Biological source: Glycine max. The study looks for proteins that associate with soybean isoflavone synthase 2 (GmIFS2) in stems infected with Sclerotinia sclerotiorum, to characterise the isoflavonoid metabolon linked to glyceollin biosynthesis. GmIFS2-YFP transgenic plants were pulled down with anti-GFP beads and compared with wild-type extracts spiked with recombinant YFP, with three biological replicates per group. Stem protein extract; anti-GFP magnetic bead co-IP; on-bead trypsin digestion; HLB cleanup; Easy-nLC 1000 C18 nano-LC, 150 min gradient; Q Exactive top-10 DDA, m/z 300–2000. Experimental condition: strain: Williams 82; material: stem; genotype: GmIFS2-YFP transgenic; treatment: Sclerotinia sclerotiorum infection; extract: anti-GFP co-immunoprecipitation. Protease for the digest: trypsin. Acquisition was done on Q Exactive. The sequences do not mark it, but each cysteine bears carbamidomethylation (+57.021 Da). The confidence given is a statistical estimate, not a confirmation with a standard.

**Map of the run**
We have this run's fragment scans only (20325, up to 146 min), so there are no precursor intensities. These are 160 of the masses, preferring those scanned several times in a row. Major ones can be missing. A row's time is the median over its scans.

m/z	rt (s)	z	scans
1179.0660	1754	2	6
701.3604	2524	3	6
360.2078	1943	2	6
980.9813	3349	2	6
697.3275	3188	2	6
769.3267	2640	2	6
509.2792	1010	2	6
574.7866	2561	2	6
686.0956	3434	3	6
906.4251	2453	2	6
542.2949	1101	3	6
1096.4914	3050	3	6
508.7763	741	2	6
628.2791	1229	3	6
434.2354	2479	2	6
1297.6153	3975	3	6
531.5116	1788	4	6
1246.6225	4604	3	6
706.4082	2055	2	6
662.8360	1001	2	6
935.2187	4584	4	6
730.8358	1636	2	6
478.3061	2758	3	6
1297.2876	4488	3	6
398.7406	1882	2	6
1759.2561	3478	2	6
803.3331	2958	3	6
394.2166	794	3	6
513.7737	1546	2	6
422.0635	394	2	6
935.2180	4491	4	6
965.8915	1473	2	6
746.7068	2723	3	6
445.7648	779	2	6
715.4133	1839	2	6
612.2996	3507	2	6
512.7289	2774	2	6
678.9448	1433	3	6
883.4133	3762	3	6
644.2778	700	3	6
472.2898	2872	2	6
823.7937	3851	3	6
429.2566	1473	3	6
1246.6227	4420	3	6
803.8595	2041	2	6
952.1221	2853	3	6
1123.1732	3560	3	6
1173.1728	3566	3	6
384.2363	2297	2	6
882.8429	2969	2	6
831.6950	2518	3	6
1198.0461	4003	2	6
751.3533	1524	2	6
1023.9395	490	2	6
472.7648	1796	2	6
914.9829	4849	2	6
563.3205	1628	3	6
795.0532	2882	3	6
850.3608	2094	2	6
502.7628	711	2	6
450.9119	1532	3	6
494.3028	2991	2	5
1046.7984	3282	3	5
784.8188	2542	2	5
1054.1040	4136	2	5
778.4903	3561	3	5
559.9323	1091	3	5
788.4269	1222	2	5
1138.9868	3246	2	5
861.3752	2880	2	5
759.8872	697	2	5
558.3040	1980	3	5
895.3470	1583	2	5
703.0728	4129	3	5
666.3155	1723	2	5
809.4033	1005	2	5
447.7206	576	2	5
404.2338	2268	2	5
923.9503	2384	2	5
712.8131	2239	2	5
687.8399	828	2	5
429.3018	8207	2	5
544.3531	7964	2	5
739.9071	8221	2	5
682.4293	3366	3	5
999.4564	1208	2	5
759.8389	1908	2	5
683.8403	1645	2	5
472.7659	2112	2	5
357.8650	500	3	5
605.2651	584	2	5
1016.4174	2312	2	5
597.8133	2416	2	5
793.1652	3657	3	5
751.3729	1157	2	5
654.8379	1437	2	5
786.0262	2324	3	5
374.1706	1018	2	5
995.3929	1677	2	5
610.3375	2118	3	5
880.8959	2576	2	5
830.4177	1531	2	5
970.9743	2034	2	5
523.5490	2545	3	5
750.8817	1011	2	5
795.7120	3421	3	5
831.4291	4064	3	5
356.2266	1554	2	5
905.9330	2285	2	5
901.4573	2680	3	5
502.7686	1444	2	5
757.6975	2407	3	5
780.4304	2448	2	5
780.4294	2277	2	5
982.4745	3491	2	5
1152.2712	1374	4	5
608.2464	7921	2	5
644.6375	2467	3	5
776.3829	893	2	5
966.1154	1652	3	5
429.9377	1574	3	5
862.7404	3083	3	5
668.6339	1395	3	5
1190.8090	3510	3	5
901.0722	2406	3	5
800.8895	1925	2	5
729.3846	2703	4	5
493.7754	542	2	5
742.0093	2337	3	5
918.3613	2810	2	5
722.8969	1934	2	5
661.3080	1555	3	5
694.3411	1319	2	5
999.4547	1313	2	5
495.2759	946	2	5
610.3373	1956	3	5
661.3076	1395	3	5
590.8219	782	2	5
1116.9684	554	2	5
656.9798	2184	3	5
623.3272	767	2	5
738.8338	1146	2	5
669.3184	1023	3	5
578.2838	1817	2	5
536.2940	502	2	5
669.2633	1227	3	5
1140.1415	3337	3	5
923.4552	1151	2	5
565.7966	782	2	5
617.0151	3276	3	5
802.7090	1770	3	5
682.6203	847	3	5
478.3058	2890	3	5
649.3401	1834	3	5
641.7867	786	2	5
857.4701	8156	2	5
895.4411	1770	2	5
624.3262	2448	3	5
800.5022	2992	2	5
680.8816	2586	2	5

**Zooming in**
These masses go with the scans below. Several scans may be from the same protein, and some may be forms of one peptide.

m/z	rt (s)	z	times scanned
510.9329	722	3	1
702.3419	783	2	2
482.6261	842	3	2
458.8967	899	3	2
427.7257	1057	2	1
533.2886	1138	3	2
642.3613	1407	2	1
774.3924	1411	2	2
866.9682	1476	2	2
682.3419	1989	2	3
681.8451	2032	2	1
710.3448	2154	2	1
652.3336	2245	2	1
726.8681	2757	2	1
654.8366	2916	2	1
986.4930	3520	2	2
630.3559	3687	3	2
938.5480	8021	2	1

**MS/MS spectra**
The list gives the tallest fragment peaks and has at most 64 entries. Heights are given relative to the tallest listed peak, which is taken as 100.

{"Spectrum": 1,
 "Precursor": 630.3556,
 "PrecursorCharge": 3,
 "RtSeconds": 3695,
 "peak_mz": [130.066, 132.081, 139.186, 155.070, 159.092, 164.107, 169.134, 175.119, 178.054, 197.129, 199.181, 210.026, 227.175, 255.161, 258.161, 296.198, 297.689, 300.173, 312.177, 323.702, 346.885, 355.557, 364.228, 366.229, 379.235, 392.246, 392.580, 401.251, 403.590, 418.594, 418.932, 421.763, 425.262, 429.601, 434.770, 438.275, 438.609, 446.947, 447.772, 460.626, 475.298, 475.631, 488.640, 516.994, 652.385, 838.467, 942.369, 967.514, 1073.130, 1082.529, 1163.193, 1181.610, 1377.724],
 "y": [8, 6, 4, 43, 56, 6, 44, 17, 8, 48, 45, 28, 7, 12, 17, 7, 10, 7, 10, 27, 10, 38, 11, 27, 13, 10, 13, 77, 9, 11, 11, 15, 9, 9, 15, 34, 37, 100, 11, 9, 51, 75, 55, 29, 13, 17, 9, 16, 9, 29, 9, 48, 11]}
First choice: ILWVPVVDEWNLLHR
Match confidence: near certain
Source protein: Sieve element occlusion f (SEOf, E2FKH7)
What each peak is:
mz,ion
175.12,y1
312.18,y2
425.26,y3
652.39,y5
838.47,y6
967.51,y7
1082.53,y8
1181.61,y9
1377.72,y11
227.18,b2
199.18,a2
296.20,int(VPV)
159.09,immonium W

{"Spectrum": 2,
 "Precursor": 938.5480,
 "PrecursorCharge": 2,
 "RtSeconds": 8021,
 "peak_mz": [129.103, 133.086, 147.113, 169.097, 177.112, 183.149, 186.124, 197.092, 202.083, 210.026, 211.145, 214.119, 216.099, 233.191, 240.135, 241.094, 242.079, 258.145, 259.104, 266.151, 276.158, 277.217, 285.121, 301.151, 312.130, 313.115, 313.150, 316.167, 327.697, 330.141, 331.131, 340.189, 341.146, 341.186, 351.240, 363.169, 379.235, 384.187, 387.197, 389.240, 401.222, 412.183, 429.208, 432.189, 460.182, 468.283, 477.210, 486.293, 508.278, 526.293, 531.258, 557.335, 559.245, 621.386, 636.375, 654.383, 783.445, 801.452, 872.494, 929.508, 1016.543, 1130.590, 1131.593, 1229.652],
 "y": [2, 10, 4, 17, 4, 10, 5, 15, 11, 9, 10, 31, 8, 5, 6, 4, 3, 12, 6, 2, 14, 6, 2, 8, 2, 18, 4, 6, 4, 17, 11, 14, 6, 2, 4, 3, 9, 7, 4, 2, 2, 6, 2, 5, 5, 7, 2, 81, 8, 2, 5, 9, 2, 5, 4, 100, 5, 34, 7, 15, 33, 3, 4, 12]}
First choice: not identified

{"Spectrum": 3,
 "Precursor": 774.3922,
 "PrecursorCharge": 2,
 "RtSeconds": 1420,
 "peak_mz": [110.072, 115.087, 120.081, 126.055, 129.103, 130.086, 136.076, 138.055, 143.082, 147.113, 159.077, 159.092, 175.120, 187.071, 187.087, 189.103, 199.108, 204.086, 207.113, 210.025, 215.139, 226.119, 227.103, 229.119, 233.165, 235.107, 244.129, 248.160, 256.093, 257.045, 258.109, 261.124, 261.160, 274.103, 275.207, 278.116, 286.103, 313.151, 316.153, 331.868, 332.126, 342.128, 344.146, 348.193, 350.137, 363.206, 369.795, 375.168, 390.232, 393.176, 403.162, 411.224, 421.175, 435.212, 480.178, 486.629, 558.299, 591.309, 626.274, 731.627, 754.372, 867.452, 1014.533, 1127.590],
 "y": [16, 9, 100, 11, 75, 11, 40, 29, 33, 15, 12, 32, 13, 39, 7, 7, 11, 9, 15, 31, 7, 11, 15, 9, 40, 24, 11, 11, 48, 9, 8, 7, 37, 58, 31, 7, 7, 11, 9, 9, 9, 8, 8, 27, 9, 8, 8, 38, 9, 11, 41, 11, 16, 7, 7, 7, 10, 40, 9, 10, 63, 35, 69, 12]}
First choice: ADSFIFIYGGSDKK
Match confidence: near certain
Source protein: Sieve element occlusion f (SEOf, E2FKH7)
What each peak is:
mz,ion
147.11,y1
275.21,y2
390.23,y3
591.31,y6
754.37,y7
867.45,y8
1014.53,y9
187.07,b2
274.10,b3
421.18,b4
129.10,y1-H2O
130.09,y1-NH3
256.09,b3-H2O
403.16,b4-H2O
159.08,a2
393.18,a4
207.11,int(SF-CO)
233.17,int(FI-CO)
235.11,int(SF)
244.13,int(DK)
261.16,int(FI)
278.12,int(YGG)
332.13,int(DSF-H2O)
348.19,int(SFI)
350.14,int(DSF)
120.08,immonium F
136.08,immonium Y

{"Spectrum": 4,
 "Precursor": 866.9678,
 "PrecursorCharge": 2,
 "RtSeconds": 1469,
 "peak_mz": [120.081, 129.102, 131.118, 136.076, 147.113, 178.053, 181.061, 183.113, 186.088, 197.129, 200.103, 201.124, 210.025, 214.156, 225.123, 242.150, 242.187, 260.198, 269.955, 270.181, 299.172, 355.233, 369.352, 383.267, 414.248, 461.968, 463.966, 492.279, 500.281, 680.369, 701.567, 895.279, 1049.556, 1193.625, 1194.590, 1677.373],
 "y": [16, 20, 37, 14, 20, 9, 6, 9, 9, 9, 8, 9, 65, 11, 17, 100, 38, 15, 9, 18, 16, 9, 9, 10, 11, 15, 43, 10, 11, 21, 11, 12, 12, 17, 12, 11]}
First choice: IQLGQGSAAQVTSTMLK
Match confidence: near certain
Source protein: Mitochondrial dicarboxylate/tricarboxylate transporter DTC (LOC100789017, A0A368UI56)
What each peak is:
mz,ion
147.11,y1
260.20,y2
492.28,y4
680.37,y6
1049.56,y10
1193.63,y12
242.15,b2
355.23,b3
129.10,y1-H2O
242.19,y2-H2O
225.12,b2-NH3
214.16,a2
299.17,int(QLG)

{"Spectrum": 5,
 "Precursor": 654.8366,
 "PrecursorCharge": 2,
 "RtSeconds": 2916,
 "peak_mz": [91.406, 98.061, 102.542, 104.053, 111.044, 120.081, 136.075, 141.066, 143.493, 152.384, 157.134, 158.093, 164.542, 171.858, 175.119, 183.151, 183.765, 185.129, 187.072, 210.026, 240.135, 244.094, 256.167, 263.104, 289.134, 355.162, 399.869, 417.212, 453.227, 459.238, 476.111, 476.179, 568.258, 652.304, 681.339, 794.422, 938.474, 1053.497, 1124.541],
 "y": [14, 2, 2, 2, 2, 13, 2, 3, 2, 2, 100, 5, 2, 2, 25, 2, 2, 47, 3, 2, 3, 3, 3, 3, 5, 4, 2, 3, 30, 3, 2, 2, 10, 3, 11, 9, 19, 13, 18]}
First choice: AIADGSLLDFMR
Match confidence: near certain
Source protein: Phosphoenolpyruvate carboxylase (PPC1, P51061)
What each peak is:
mz,ion
175.12,y1
453.23,y3
568.26,y4
681.34,y5
794.42,y6
938.47,y8
1053.50,y9
1124.54,y10
185.13,b2
256.17,b3
158.09,y1-NH3
289.13,y2-NH3
157.13,a2
187.07,int(AD)
244.09,int(ADG)
263.10,int(DF)
104.05,immonium M
120.08,immonium F

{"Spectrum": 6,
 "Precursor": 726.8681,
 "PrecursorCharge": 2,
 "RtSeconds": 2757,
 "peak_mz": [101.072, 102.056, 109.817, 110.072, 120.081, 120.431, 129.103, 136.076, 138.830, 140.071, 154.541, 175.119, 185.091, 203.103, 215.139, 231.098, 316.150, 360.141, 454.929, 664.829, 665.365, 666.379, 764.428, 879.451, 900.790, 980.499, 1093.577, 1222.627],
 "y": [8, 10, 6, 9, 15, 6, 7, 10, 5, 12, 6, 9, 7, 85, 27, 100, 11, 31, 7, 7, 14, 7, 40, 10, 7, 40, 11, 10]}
First choice: TEEITDVLETFR
Match confidence: near certain
Source protein: a variant or close relative of Phosphoenolpyruvate carboxylase (PPC1, P51061)
What each peak is:
mz,ion
175.12,y1
665.37,y5
764.43,y6
879.45,y7
980.50,y8
1093.58,y9
1222.63,y10
231.10,b2
360.14,b3
203.10,a2
215.14,int(IT)
316.15,int(TDV)
102.06,immonium E
120.08,immonium F

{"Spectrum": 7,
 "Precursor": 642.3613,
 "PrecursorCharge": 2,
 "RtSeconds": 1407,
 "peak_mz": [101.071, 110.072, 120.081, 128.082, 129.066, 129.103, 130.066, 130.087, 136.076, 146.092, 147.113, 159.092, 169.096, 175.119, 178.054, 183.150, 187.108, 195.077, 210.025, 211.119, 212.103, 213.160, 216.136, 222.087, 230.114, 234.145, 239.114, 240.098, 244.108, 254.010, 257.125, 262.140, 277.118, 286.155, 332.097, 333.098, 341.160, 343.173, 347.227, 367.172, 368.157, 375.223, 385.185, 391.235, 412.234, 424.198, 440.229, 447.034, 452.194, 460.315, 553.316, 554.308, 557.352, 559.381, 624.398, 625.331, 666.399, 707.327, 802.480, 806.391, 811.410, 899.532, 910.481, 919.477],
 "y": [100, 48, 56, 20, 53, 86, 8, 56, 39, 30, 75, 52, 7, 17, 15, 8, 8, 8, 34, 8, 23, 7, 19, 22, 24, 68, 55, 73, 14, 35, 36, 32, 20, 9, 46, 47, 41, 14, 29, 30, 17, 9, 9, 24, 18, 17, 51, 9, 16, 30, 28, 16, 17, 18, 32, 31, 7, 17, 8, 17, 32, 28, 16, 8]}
First choice: QQQPGWVLLSK
Match confidence: near certain
Source protein: Sieve element occlusion f (SEOf, E2FKH7)
What each peak is:
mz,ion
147.11,y1
234.15,y2
347.23,y3
460.32,y4
559.38,y5
802.48,y7
899.53,y8
257.13,b2
385.19,b3
129.10,y1-H2O
130.09,y1-NH3
216.14,y2-H2O
239.11,b2-H2O
240.10,b2-NH3
367.17,b3-H2O
368.16,b3-NH3
707.33,b6-H2O
806.39,b7-H2O
919.48,b8-H2O
101.07,a1
213.16,int(VL)
244.11,int(GW)
286.16,int(WV)
341.16,int(PGW)
440.23,int(PGWV)
553.32,int(PGWVL)
666.40,int(PGWVLL)
159.09,immonium W

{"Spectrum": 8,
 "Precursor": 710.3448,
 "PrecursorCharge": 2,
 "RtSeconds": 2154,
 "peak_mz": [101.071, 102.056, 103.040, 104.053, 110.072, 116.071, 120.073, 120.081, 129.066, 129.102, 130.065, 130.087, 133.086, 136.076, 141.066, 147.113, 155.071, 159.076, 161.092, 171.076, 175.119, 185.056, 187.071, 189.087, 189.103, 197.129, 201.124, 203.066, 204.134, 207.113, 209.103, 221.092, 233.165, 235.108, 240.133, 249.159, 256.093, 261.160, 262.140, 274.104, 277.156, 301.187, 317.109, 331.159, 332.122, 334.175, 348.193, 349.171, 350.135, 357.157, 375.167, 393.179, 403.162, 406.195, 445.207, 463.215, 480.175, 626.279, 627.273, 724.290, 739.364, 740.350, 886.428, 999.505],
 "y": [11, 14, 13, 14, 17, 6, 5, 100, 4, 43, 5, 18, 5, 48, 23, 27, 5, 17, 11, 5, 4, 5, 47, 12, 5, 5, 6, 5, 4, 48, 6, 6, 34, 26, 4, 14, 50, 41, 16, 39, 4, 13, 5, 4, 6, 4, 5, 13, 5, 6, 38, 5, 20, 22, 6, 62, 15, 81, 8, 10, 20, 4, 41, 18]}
Compared with scan 3, the neutral mass is about 128.09 Da lighter. Recurring here: scan 3's b2, b3 and y1. Shifted by that mass: scan 3's y3 to 262.14 (y2 here), y6 to 463.22 (y5 here), y7 to 626.28 (y6 here), y8 to 739.36 (y7 here), y9 to 886.43 (y8 here).
First choice: ADSFIFIYGGSDK
Match confidence: near certain
Source protein: Sieve element occlusion f (SEOf, E2FKH7)
What each peak is:
mz,ion
147.11,y1
262.14,y2
349.17,y3
406.20,y4
463.22,y5
626.28,y6
739.36,y7
886.43,y8
999.51,y9
187.07,b2
274.10,b3
129.10,y1-H2O
130.09,y1-NH3
331.16,y3-H2O
445.21,y5-H2O
256.09,b3-H2O
403.16,b4-H2O
159.08,a2
185.06,int(DS-H2O)
203.07,int(DS)
207.11,int(SF-CO)
221.09,int(YG)
233.17,int(FI-CO)
235.11,int(SF)
249.16,int(IY-CO)
261.16,int(FI)
277.16,int(IY)
317.11,int(GGSD)
332.12,int(DSF-H2O)
334.18,int(IYG)
348.19,int(SFI)
350.14,int(DSF)
120.08,immonium F
136.08,immonium Y

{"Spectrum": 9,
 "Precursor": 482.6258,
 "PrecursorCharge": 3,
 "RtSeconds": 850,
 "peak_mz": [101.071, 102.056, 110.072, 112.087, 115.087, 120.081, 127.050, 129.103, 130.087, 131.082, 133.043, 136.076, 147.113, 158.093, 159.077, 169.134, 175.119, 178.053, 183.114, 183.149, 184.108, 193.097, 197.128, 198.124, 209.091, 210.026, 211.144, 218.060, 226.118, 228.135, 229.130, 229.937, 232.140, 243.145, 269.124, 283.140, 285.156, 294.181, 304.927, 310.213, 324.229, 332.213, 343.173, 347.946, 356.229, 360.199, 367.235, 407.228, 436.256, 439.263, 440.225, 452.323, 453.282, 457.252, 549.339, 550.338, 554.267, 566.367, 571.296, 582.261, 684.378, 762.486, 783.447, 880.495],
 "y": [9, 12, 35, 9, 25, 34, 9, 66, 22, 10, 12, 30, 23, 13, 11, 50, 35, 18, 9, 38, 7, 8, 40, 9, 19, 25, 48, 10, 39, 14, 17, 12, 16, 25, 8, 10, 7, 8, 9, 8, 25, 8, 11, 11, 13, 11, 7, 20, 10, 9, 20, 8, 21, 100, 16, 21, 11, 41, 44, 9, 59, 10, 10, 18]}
First choice: NKPIIPVLNPQGR
Match confidence: near certain
Source protein: Sieve element occlusion f (SEOf, E2FKH7)
What each peak is:
mz,ion
175.12,y1
232.14,y2
360.20,y3
457.25,y4
229.13,y4++
571.30,y5
684.38,y6
783.45,y7
880.50,y8
243.15,b2
453.28,b4
566.37,b5
332.21,b6++
762.49,b7
158.09,y1-NH3
343.17,y3-NH3
440.23,y4-NH3
554.27,y5-NH3
226.12,b2-NH3
436.26,b4-NH3
549.34,b5-NH3
169.13,int(PV-CO)
183.15,int(PI-CO)
197.13,int(PV)
211.14,int(PI)
228.14,int(LN)
283.14,int(PQG)
310.21,int(IPV)
324.23,int(PII)
452.32,int(KPII)
101.07,immonium Q
112.09,immonium R-NH3

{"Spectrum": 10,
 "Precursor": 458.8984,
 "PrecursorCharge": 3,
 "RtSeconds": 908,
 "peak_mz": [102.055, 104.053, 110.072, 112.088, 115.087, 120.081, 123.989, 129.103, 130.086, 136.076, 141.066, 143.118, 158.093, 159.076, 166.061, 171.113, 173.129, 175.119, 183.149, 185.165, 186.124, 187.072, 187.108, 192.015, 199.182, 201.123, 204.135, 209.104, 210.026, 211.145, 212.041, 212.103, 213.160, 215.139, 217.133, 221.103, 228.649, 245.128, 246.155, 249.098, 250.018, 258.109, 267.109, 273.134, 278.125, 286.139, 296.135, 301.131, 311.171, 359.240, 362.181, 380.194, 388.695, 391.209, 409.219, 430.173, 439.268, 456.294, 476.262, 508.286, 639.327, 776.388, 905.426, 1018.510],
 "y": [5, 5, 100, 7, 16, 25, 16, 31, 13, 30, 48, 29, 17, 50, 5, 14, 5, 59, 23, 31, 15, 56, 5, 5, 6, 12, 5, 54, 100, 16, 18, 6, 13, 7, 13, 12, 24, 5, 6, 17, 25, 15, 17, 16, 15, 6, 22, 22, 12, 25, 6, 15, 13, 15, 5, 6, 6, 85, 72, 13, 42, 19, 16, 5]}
First choice: ADAVIEHYPFGR
Match confidence: near certain
Source protein: Sieve element occlusion f (SEOf, E2FKH7)
What each peak is:
mz,ion
175.12,y1
476.26,y4
639.33,y5
776.39,y6
388.70,y6++
905.43,y7
1018.51,y8
187.07,b2
258.11,b3
158.09,y1-NH3
362.18,y3-NH3
159.08,a2
286.14,int(DAV)
380.19,int(IEH)
430.17,int(EHY)
102.06,immonium E
110.07,immonium H
112.09,immonium R-NH3
120.08,immonium F
136.08,immonium Y

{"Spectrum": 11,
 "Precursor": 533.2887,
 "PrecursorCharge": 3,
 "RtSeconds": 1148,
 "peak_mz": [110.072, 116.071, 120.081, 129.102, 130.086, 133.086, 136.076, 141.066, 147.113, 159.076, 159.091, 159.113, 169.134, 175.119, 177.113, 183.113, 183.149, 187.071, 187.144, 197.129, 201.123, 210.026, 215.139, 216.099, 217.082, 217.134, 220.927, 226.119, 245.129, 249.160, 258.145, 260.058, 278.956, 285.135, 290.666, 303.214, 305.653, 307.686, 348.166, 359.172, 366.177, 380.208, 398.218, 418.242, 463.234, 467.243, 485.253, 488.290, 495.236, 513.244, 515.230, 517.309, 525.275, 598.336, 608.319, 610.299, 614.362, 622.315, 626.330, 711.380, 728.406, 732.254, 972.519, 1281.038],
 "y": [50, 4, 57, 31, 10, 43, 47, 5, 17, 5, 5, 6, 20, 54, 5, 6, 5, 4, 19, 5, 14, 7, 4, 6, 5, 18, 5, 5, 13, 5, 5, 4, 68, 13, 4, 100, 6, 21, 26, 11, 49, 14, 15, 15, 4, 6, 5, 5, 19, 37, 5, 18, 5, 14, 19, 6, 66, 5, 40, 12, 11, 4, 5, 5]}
First choice: EVHFLPFNPVDKR
Match confidence: near certain
Source protein: Plasma membrane ATPase (LOC100794372, I1MWG2)
What each peak is:
mz,ion
175.12,y1
303.21,y2
418.24,y3
517.31,y4
614.36,y5
307.69,y5++
728.41,y6
972.52,y8
366.18,b3
513.24,b4
626.33,b5
711.38,y6-NH3
348.17,b3-H2O
495.24,b4-H2O
608.32,b5-H2O
201.12,a2
485.25,a4
598.34,a5
169.13,int(PV-CO)
197.13,int(PV)
217.13,int(PF-CO)
245.13,int(PF)
285.14,int(HF)
359.17,int(PFN)
398.22,int(HFL)
110.07,immonium H
120.08,immonium F

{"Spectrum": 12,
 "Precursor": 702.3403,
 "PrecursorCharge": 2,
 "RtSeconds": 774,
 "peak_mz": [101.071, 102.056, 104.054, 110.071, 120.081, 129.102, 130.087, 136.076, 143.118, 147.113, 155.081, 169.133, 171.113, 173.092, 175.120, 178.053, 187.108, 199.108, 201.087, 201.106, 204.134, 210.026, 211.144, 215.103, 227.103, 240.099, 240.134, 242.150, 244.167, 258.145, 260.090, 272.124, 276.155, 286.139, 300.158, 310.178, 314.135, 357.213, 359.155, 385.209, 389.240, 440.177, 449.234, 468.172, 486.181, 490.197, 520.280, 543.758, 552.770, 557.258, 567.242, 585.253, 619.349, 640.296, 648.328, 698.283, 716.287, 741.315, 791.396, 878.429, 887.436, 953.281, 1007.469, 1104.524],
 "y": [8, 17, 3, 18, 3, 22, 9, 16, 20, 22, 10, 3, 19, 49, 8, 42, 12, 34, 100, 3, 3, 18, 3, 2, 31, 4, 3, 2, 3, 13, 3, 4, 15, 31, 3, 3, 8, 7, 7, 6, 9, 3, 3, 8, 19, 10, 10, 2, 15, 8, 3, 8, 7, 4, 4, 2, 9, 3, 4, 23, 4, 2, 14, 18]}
First choice: AEVPESGDVMIEK
Match confidence: near certain
Source protein: Sieve element occlusion f (SEOf, E2FKH7)
What each peak is:
mz,ion
147.11,y1
276.16,y2
389.24,y3
520.28,y4
619.35,y5
791.40,y7
878.43,y8
1007.47,y9
1104.52,y10
552.77,y10++
201.09,b2
300.16,b3
129.10,y1-H2O
130.09,y1-NH3
258.15,y2-H2O
543.76,y10-H2O++
173.09,a2
187.11,int(DV-CO)
199.11,int(PE-CO)
215.10,int(DV)
227.10,int(PE)
260.09,int(SGD)
272.12,int(GDV)
314.14,int(PES)
359.16,int(SGDV)
486.18,int(PESGD)
585.25,int(PESGDV)
102.06,immonium E
104.05,immonium M
Likely also present: GLDVIQQAQSGTGK, charge 2, m/z 701.37; its peaks: b2 171.11, y2 204.13, b3 286.14, b4 385.21, y5 449.23, y7 648.33

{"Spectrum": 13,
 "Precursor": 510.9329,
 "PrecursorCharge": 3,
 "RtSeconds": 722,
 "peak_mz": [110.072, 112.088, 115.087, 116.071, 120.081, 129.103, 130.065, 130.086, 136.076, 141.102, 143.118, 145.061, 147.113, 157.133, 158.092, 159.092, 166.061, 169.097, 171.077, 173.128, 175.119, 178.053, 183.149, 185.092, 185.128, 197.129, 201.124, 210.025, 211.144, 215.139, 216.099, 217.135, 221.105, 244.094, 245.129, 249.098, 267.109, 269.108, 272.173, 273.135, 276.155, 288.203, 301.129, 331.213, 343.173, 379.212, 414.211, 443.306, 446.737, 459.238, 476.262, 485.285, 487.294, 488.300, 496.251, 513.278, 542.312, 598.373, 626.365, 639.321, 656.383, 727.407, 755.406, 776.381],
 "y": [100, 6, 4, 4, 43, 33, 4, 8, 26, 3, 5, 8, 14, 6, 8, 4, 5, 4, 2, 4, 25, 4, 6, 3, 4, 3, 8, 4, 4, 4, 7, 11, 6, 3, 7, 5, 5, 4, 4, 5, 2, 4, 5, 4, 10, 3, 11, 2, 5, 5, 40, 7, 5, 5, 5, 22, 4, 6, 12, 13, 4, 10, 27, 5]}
Compared with scan 10, the neutral mass is about 156.10 Da heavier. Recurring here: that scan's y1, y4, y5 and y6. Shifted by that mass: that scan's b2 to 343.17 (b3 here), b3 to 414.21 (b4 here).
First choice: RADAVIEHYPFGR
Match confidence: near certain
Source protein: Sieve element occlusion f (SEOf, E2FKH7)
What each peak is:
mz,ion
175.12,y1
379.21,y3
476.26,y4
639.32,y5
776.38,y6
343.17,b3
414.21,b4
513.28,b5
626.37,b6
755.41,b7
446.74,b8++
158.09,y1-NH3
459.24,y4-NH3
496.25,b5-NH3
485.29,a5
727.41,a7
217.14,int(PF-CO)
245.13,int(PF)
249.10,int(EH-H2O)
267.11,int(EH)
273.14,int(HY-CO)
301.13,int(HY)
110.07,immonium H
112.09,immonium R-NH3
120.08,immonium F
136.08,immonium Y

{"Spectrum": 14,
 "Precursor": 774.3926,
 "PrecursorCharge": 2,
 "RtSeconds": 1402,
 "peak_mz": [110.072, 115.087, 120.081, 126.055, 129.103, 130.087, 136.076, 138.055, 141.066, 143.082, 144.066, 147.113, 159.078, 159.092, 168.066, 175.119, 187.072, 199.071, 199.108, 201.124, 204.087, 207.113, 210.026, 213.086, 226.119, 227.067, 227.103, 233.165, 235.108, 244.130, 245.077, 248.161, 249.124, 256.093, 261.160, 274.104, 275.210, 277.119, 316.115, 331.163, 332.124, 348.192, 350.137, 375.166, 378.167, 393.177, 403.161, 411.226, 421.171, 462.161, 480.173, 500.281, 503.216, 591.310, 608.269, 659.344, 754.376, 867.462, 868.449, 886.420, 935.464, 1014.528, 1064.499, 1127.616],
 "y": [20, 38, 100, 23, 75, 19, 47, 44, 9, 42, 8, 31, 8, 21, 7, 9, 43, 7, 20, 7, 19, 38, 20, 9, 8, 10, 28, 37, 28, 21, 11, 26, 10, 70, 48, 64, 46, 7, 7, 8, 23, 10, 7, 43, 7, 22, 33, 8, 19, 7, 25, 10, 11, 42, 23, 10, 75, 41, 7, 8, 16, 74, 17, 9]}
The same precursor as scan 3 and at about the same time. Recurring here: scan 3's b3, b4, y1, y2, y6, y7, y8 and y9.
First choice: ADSFIFIYGGSDKK
Match confidence: near certain
Source protein: Sieve element occlusion f (SEOf, E2FKH7)
What each peak is:
mz,ion
147.11,y1
275.21,y2
591.31,y6
754.38,y7
867.46,y8
1014.53,y9
1127.62,y10
187.07,b2
274.10,b3
421.17,b4
129.10,y1-H2O
130.09,y1-NH3
256.09,b3-H2O
403.16,b4-H2O
159.08,a2
393.18,a4
207.11,int(SF-CO)
233.17,int(FI-CO)
235.11,int(SF)
244.13,int(DK)
261.16,int(FI)
331.16,int(SDK)
332.12,int(DSF-H2O)
348.19,int(SFI)
350.14,int(DSF)
120.08,immonium F
136.08,immonium Y

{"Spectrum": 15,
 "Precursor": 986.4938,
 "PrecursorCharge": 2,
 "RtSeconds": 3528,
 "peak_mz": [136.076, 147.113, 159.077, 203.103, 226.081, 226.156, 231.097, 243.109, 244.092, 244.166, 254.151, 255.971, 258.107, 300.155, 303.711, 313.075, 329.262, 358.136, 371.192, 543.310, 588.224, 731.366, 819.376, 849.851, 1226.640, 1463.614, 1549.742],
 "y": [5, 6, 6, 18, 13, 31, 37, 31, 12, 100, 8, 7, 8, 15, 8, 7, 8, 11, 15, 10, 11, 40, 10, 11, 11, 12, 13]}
First choice: TENQDAIDAAIVGMLADPK
Match confidence: very likely
Source protein: Plasma membrane ATPase (LOC100794372, I1MWG2)
What each peak is:
mz,ion
147.11,y1
244.17,y2
543.31,y5
731.37,y7
231.10,b2
588.22,b5
226.16,y2-H2O
203.10,a2
226.08,int(EN-H2O)
243.11,int(NQ)
244.09,int(EN)
258.11,int(DAA)
300.16,int(DAI)
358.14,int(NQD)
371.19,int(AIDA)

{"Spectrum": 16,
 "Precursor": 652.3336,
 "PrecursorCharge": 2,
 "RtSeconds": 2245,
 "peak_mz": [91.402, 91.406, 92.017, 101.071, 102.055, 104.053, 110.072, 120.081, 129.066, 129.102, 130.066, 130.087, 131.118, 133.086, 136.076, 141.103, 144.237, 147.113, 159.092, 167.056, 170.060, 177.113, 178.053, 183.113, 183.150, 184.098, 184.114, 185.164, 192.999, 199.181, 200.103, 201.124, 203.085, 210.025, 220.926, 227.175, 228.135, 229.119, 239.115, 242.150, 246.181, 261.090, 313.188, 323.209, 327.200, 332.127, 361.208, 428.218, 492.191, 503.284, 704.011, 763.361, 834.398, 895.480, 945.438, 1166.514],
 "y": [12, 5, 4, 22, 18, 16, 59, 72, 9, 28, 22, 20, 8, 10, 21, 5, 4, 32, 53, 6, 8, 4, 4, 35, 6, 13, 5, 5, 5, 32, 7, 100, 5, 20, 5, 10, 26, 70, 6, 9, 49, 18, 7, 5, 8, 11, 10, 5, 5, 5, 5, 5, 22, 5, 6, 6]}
First choice: DLIQAMEAADVK
Match confidence: near certain
Source protein: Large ribosomal subunit protein eL14 domain-containing protein (GLYMA_02G004100, K7K5S3)
What each peak is:
mz,ion
147.11,y1
246.18,y2
361.21,y3
503.28,y5
763.36,y7
834.40,y8
229.12,b2
129.10,y1-H2O
130.09,y1-NH3
945.44,y9-NH3
201.12,a2
313.19,int(IQA)
332.13,int(AME)
101.07,immonium Q
102.06,immonium E
104.05,immonium M

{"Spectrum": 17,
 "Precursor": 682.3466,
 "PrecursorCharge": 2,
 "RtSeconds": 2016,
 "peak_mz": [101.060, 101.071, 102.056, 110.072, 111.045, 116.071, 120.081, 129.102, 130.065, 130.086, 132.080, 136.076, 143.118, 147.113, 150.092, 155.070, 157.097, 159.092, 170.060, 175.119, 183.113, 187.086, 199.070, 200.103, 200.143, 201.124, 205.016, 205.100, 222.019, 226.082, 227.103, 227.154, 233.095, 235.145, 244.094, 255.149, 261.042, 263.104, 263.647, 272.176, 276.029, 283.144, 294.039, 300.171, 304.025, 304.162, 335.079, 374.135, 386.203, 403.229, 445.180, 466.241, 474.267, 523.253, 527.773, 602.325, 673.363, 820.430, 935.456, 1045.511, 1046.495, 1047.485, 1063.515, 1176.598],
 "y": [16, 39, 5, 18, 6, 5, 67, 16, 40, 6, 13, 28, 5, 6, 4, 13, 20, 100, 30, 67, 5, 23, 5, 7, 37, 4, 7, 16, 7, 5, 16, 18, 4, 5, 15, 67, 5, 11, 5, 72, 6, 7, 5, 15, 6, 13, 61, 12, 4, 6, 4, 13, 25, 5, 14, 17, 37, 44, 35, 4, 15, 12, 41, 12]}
First choice: WLQDFAQAVER isolated at M+1
Match confidence: near certain
Source protein: Sieve element occlusion f (SEOf, E2FKH7)
What each peak is:
mz,ion
175.12,y1
304.16,y2
403.23,y3
474.27,y4
602.33,y5
673.36,y6
820.43,y7
935.46,y8
1063.52,y9
1176.60,y10
300.17,b2
386.20,y3-NH3
1045.51,y9-H2O
1046.50,y9-NH3
523.25,y9-H2O++
272.18,a2
200.10,int(AQ)
244.09,int(QD)
263.10,int(DF)
101.07,immonium Q
102.06,immonium E
120.08,immonium F
159.09,immonium W

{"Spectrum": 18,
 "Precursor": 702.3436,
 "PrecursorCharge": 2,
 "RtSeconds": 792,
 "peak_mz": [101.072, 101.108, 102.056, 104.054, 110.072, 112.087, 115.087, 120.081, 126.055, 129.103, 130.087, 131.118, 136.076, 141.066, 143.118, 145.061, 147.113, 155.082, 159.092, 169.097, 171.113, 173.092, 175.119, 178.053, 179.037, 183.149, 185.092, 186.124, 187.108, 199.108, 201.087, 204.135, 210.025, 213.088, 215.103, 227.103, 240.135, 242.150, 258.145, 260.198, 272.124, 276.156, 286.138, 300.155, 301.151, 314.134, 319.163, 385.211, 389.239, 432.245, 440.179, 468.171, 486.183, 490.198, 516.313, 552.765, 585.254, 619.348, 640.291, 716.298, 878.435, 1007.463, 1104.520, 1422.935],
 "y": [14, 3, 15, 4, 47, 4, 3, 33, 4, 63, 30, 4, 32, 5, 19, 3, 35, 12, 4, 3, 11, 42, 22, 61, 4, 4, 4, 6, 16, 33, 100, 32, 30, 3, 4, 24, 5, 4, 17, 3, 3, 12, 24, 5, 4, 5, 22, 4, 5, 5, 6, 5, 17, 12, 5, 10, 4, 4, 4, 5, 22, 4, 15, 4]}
Same precursor as scan 12 and at about the same time. Shared peaks include scan 12's y1, y2, y3, y5, y8, y9, y10 and y10++.
First choice: AEVPESGDVMIEK
Match confidence: near certain
Source protein: Sieve element occlusion f (SEOf, E2FKH7)
What each peak is:
mz,ion
147.11,y1
276.16,y2
389.24,y3
619.35,y5
878.44,y8
1007.46,y9
1104.52,y10
552.77,y10++
201.09,b2
300.16,b3
129.10,y1-H2O
130.09,y1-NH3
258.15,y2-H2O
173.09,a2
272.12,int(GDV)
314.13,int(PES)
486.18,int(PESGD)
585.25,int(PESGDV)
101.11,immonium K
102.06,immonium E
104.05,immonium M

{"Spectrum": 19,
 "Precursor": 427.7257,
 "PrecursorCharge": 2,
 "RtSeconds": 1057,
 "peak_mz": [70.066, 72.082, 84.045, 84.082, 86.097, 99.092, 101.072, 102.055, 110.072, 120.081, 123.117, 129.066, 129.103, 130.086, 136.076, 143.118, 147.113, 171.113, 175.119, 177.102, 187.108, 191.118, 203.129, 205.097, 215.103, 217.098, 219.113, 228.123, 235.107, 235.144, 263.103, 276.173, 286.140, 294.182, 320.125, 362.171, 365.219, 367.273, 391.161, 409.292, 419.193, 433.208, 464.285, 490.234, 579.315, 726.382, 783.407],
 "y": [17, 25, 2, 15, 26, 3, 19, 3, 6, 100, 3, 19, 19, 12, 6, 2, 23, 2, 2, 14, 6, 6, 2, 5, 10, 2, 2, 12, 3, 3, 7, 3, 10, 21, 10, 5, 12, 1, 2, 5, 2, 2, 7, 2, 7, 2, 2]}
First choice: AGFDVAFK
Match confidence: near certain
Source protein: Sieve element occlusion f (SEOf, E2FKH7)
What each peak is:
mz,ion
147.11,y1
294.18,y2
365.22,y3
464.29,y4
579.32,y5
726.38,y6
783.41,y7
129.07,b2
391.16,b4
490.23,b5
129.10,y1-H2O
130.09,y1-NH3
276.17,y2-H2O
101.07,a2
143.12,int(VA-CO)
171.11,int(VA)
177.10,int(GF-CO)
187.11,int(DV-CO)
191.12,int(AF-CO)
205.10,int(GF)
215.10,int(DV)
219.11,int(AF)
235.11,int(FD-CO)
263.10,int(FD)
286.14,int(DVA)
320.13,int(GFD)
362.17,int(FDV)
419.19,int(GFDV)
433.21,int(FDVA)
72.08,immonium V
84.08,immonium K-NH3
120.08,immonium F

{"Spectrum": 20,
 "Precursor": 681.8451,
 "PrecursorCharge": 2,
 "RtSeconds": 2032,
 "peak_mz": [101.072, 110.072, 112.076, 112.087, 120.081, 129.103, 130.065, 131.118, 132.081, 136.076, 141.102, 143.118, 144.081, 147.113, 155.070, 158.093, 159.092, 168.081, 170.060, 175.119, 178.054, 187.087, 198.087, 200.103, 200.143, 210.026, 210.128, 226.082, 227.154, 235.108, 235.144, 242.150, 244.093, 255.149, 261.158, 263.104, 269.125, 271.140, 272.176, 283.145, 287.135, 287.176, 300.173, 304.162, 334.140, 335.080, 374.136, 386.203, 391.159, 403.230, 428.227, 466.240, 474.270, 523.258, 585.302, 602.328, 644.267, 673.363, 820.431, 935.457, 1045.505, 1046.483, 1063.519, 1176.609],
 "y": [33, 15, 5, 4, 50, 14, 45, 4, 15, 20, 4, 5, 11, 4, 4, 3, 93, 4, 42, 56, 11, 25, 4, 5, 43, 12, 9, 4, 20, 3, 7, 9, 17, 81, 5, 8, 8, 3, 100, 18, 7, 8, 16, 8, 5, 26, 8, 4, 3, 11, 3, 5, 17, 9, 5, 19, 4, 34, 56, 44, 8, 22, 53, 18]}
First choice: WLQDFAQAVER
Match confidence: near certain
Source protein: Sieve element occlusion f (SEOf, E2FKH7)
What each peak is:
mz,ion
175.12,y1
304.16,y2
403.23,y3
474.27,y4
602.33,y5
673.36,y6
820.43,y7
935.46,y8
1063.52,y9
1176.61,y10
300.17,b2
428.23,b3
158.09,y1-NH3
287.14,y2-NH3
386.20,y3-NH3
585.30,y5-NH3
1045.51,y9-H2O
1046.48,y9-NH3
523.26,y9-H2O++
272.18,a2
200.10,int(AQ)
235.11,int(DF-CO)
242.15,int(LQ)
244.09,int(QD)
263.10,int(DF)
271.14,int(AQA)
334.14,int(DFA)
391.16,int(QDF)
101.07,immonium Q
112.09,immonium R-NH3
120.08,immonium F
159.09,immonium W

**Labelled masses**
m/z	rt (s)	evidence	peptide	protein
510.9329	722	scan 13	RADAVIEHYPFGR	SEOf
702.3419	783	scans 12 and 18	AEVPESGDVMIEK	SEOf
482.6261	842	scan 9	NKPIIPVLNPQGR	SEOf
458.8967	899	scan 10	ADAVIEHYPFGR	SEOf
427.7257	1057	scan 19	AGFDVAFK	SEOf
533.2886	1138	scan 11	EVHFLPFNPVDKR	Plasma membrane ATPase (I1MWG2)
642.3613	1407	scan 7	QQQPGWVLLSK	SEOf
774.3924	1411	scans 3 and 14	ADSFIFIYGGSDKK	SEOf
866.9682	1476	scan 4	IQLGQGSAAQVTSTMLK	Mitochondrial dicarboxylate/tricarboxylate transporter DTC (A0A368UI56)
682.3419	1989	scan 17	WLQDFAQAVER isolated at M+1	SEOf
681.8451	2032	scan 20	WLQDFAQAVER	SEOf
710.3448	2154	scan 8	ADSFIFIYGGSDK	SEOf
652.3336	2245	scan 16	DLIQAMEAADVK	Large ribosomal subunit protein eL14 domain-containing protein (K7K5S3)
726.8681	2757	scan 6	TEEITDVLETFR	a variant or close relative of PPC1
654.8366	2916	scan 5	AIADGSLLDFMR	PPC1
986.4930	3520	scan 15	TENQDAIDAAIVGMLADPK	Plasma membrane ATPase (I1MWG2)
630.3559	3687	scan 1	ILWVPVVDEWNLLHR	SEOf
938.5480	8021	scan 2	no label	-

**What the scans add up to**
- Scans 1, 3, 7, 8, 9, 10, 12, 13, 14, 17, 18, 19 and 20: 10 peptides of Sieve element occlusion f (SEOf, E2FKH7). These scans cover residues 374-388, 423-435, 487-511, 520-532, 573-583, 614-621 and 681-693 of its 698 residues.
- Scans 5 and 6: 2 peptides of Phosphoenolpyruvate carboxylase (PPC1, P51061) or of its close relatives.
- Scans 11 and 15: 2 peptides of Plasma membrane ATPase (LOC100794372, I1MWG2). These scans cover residues 370-388 and 396-408 of its 951 residues.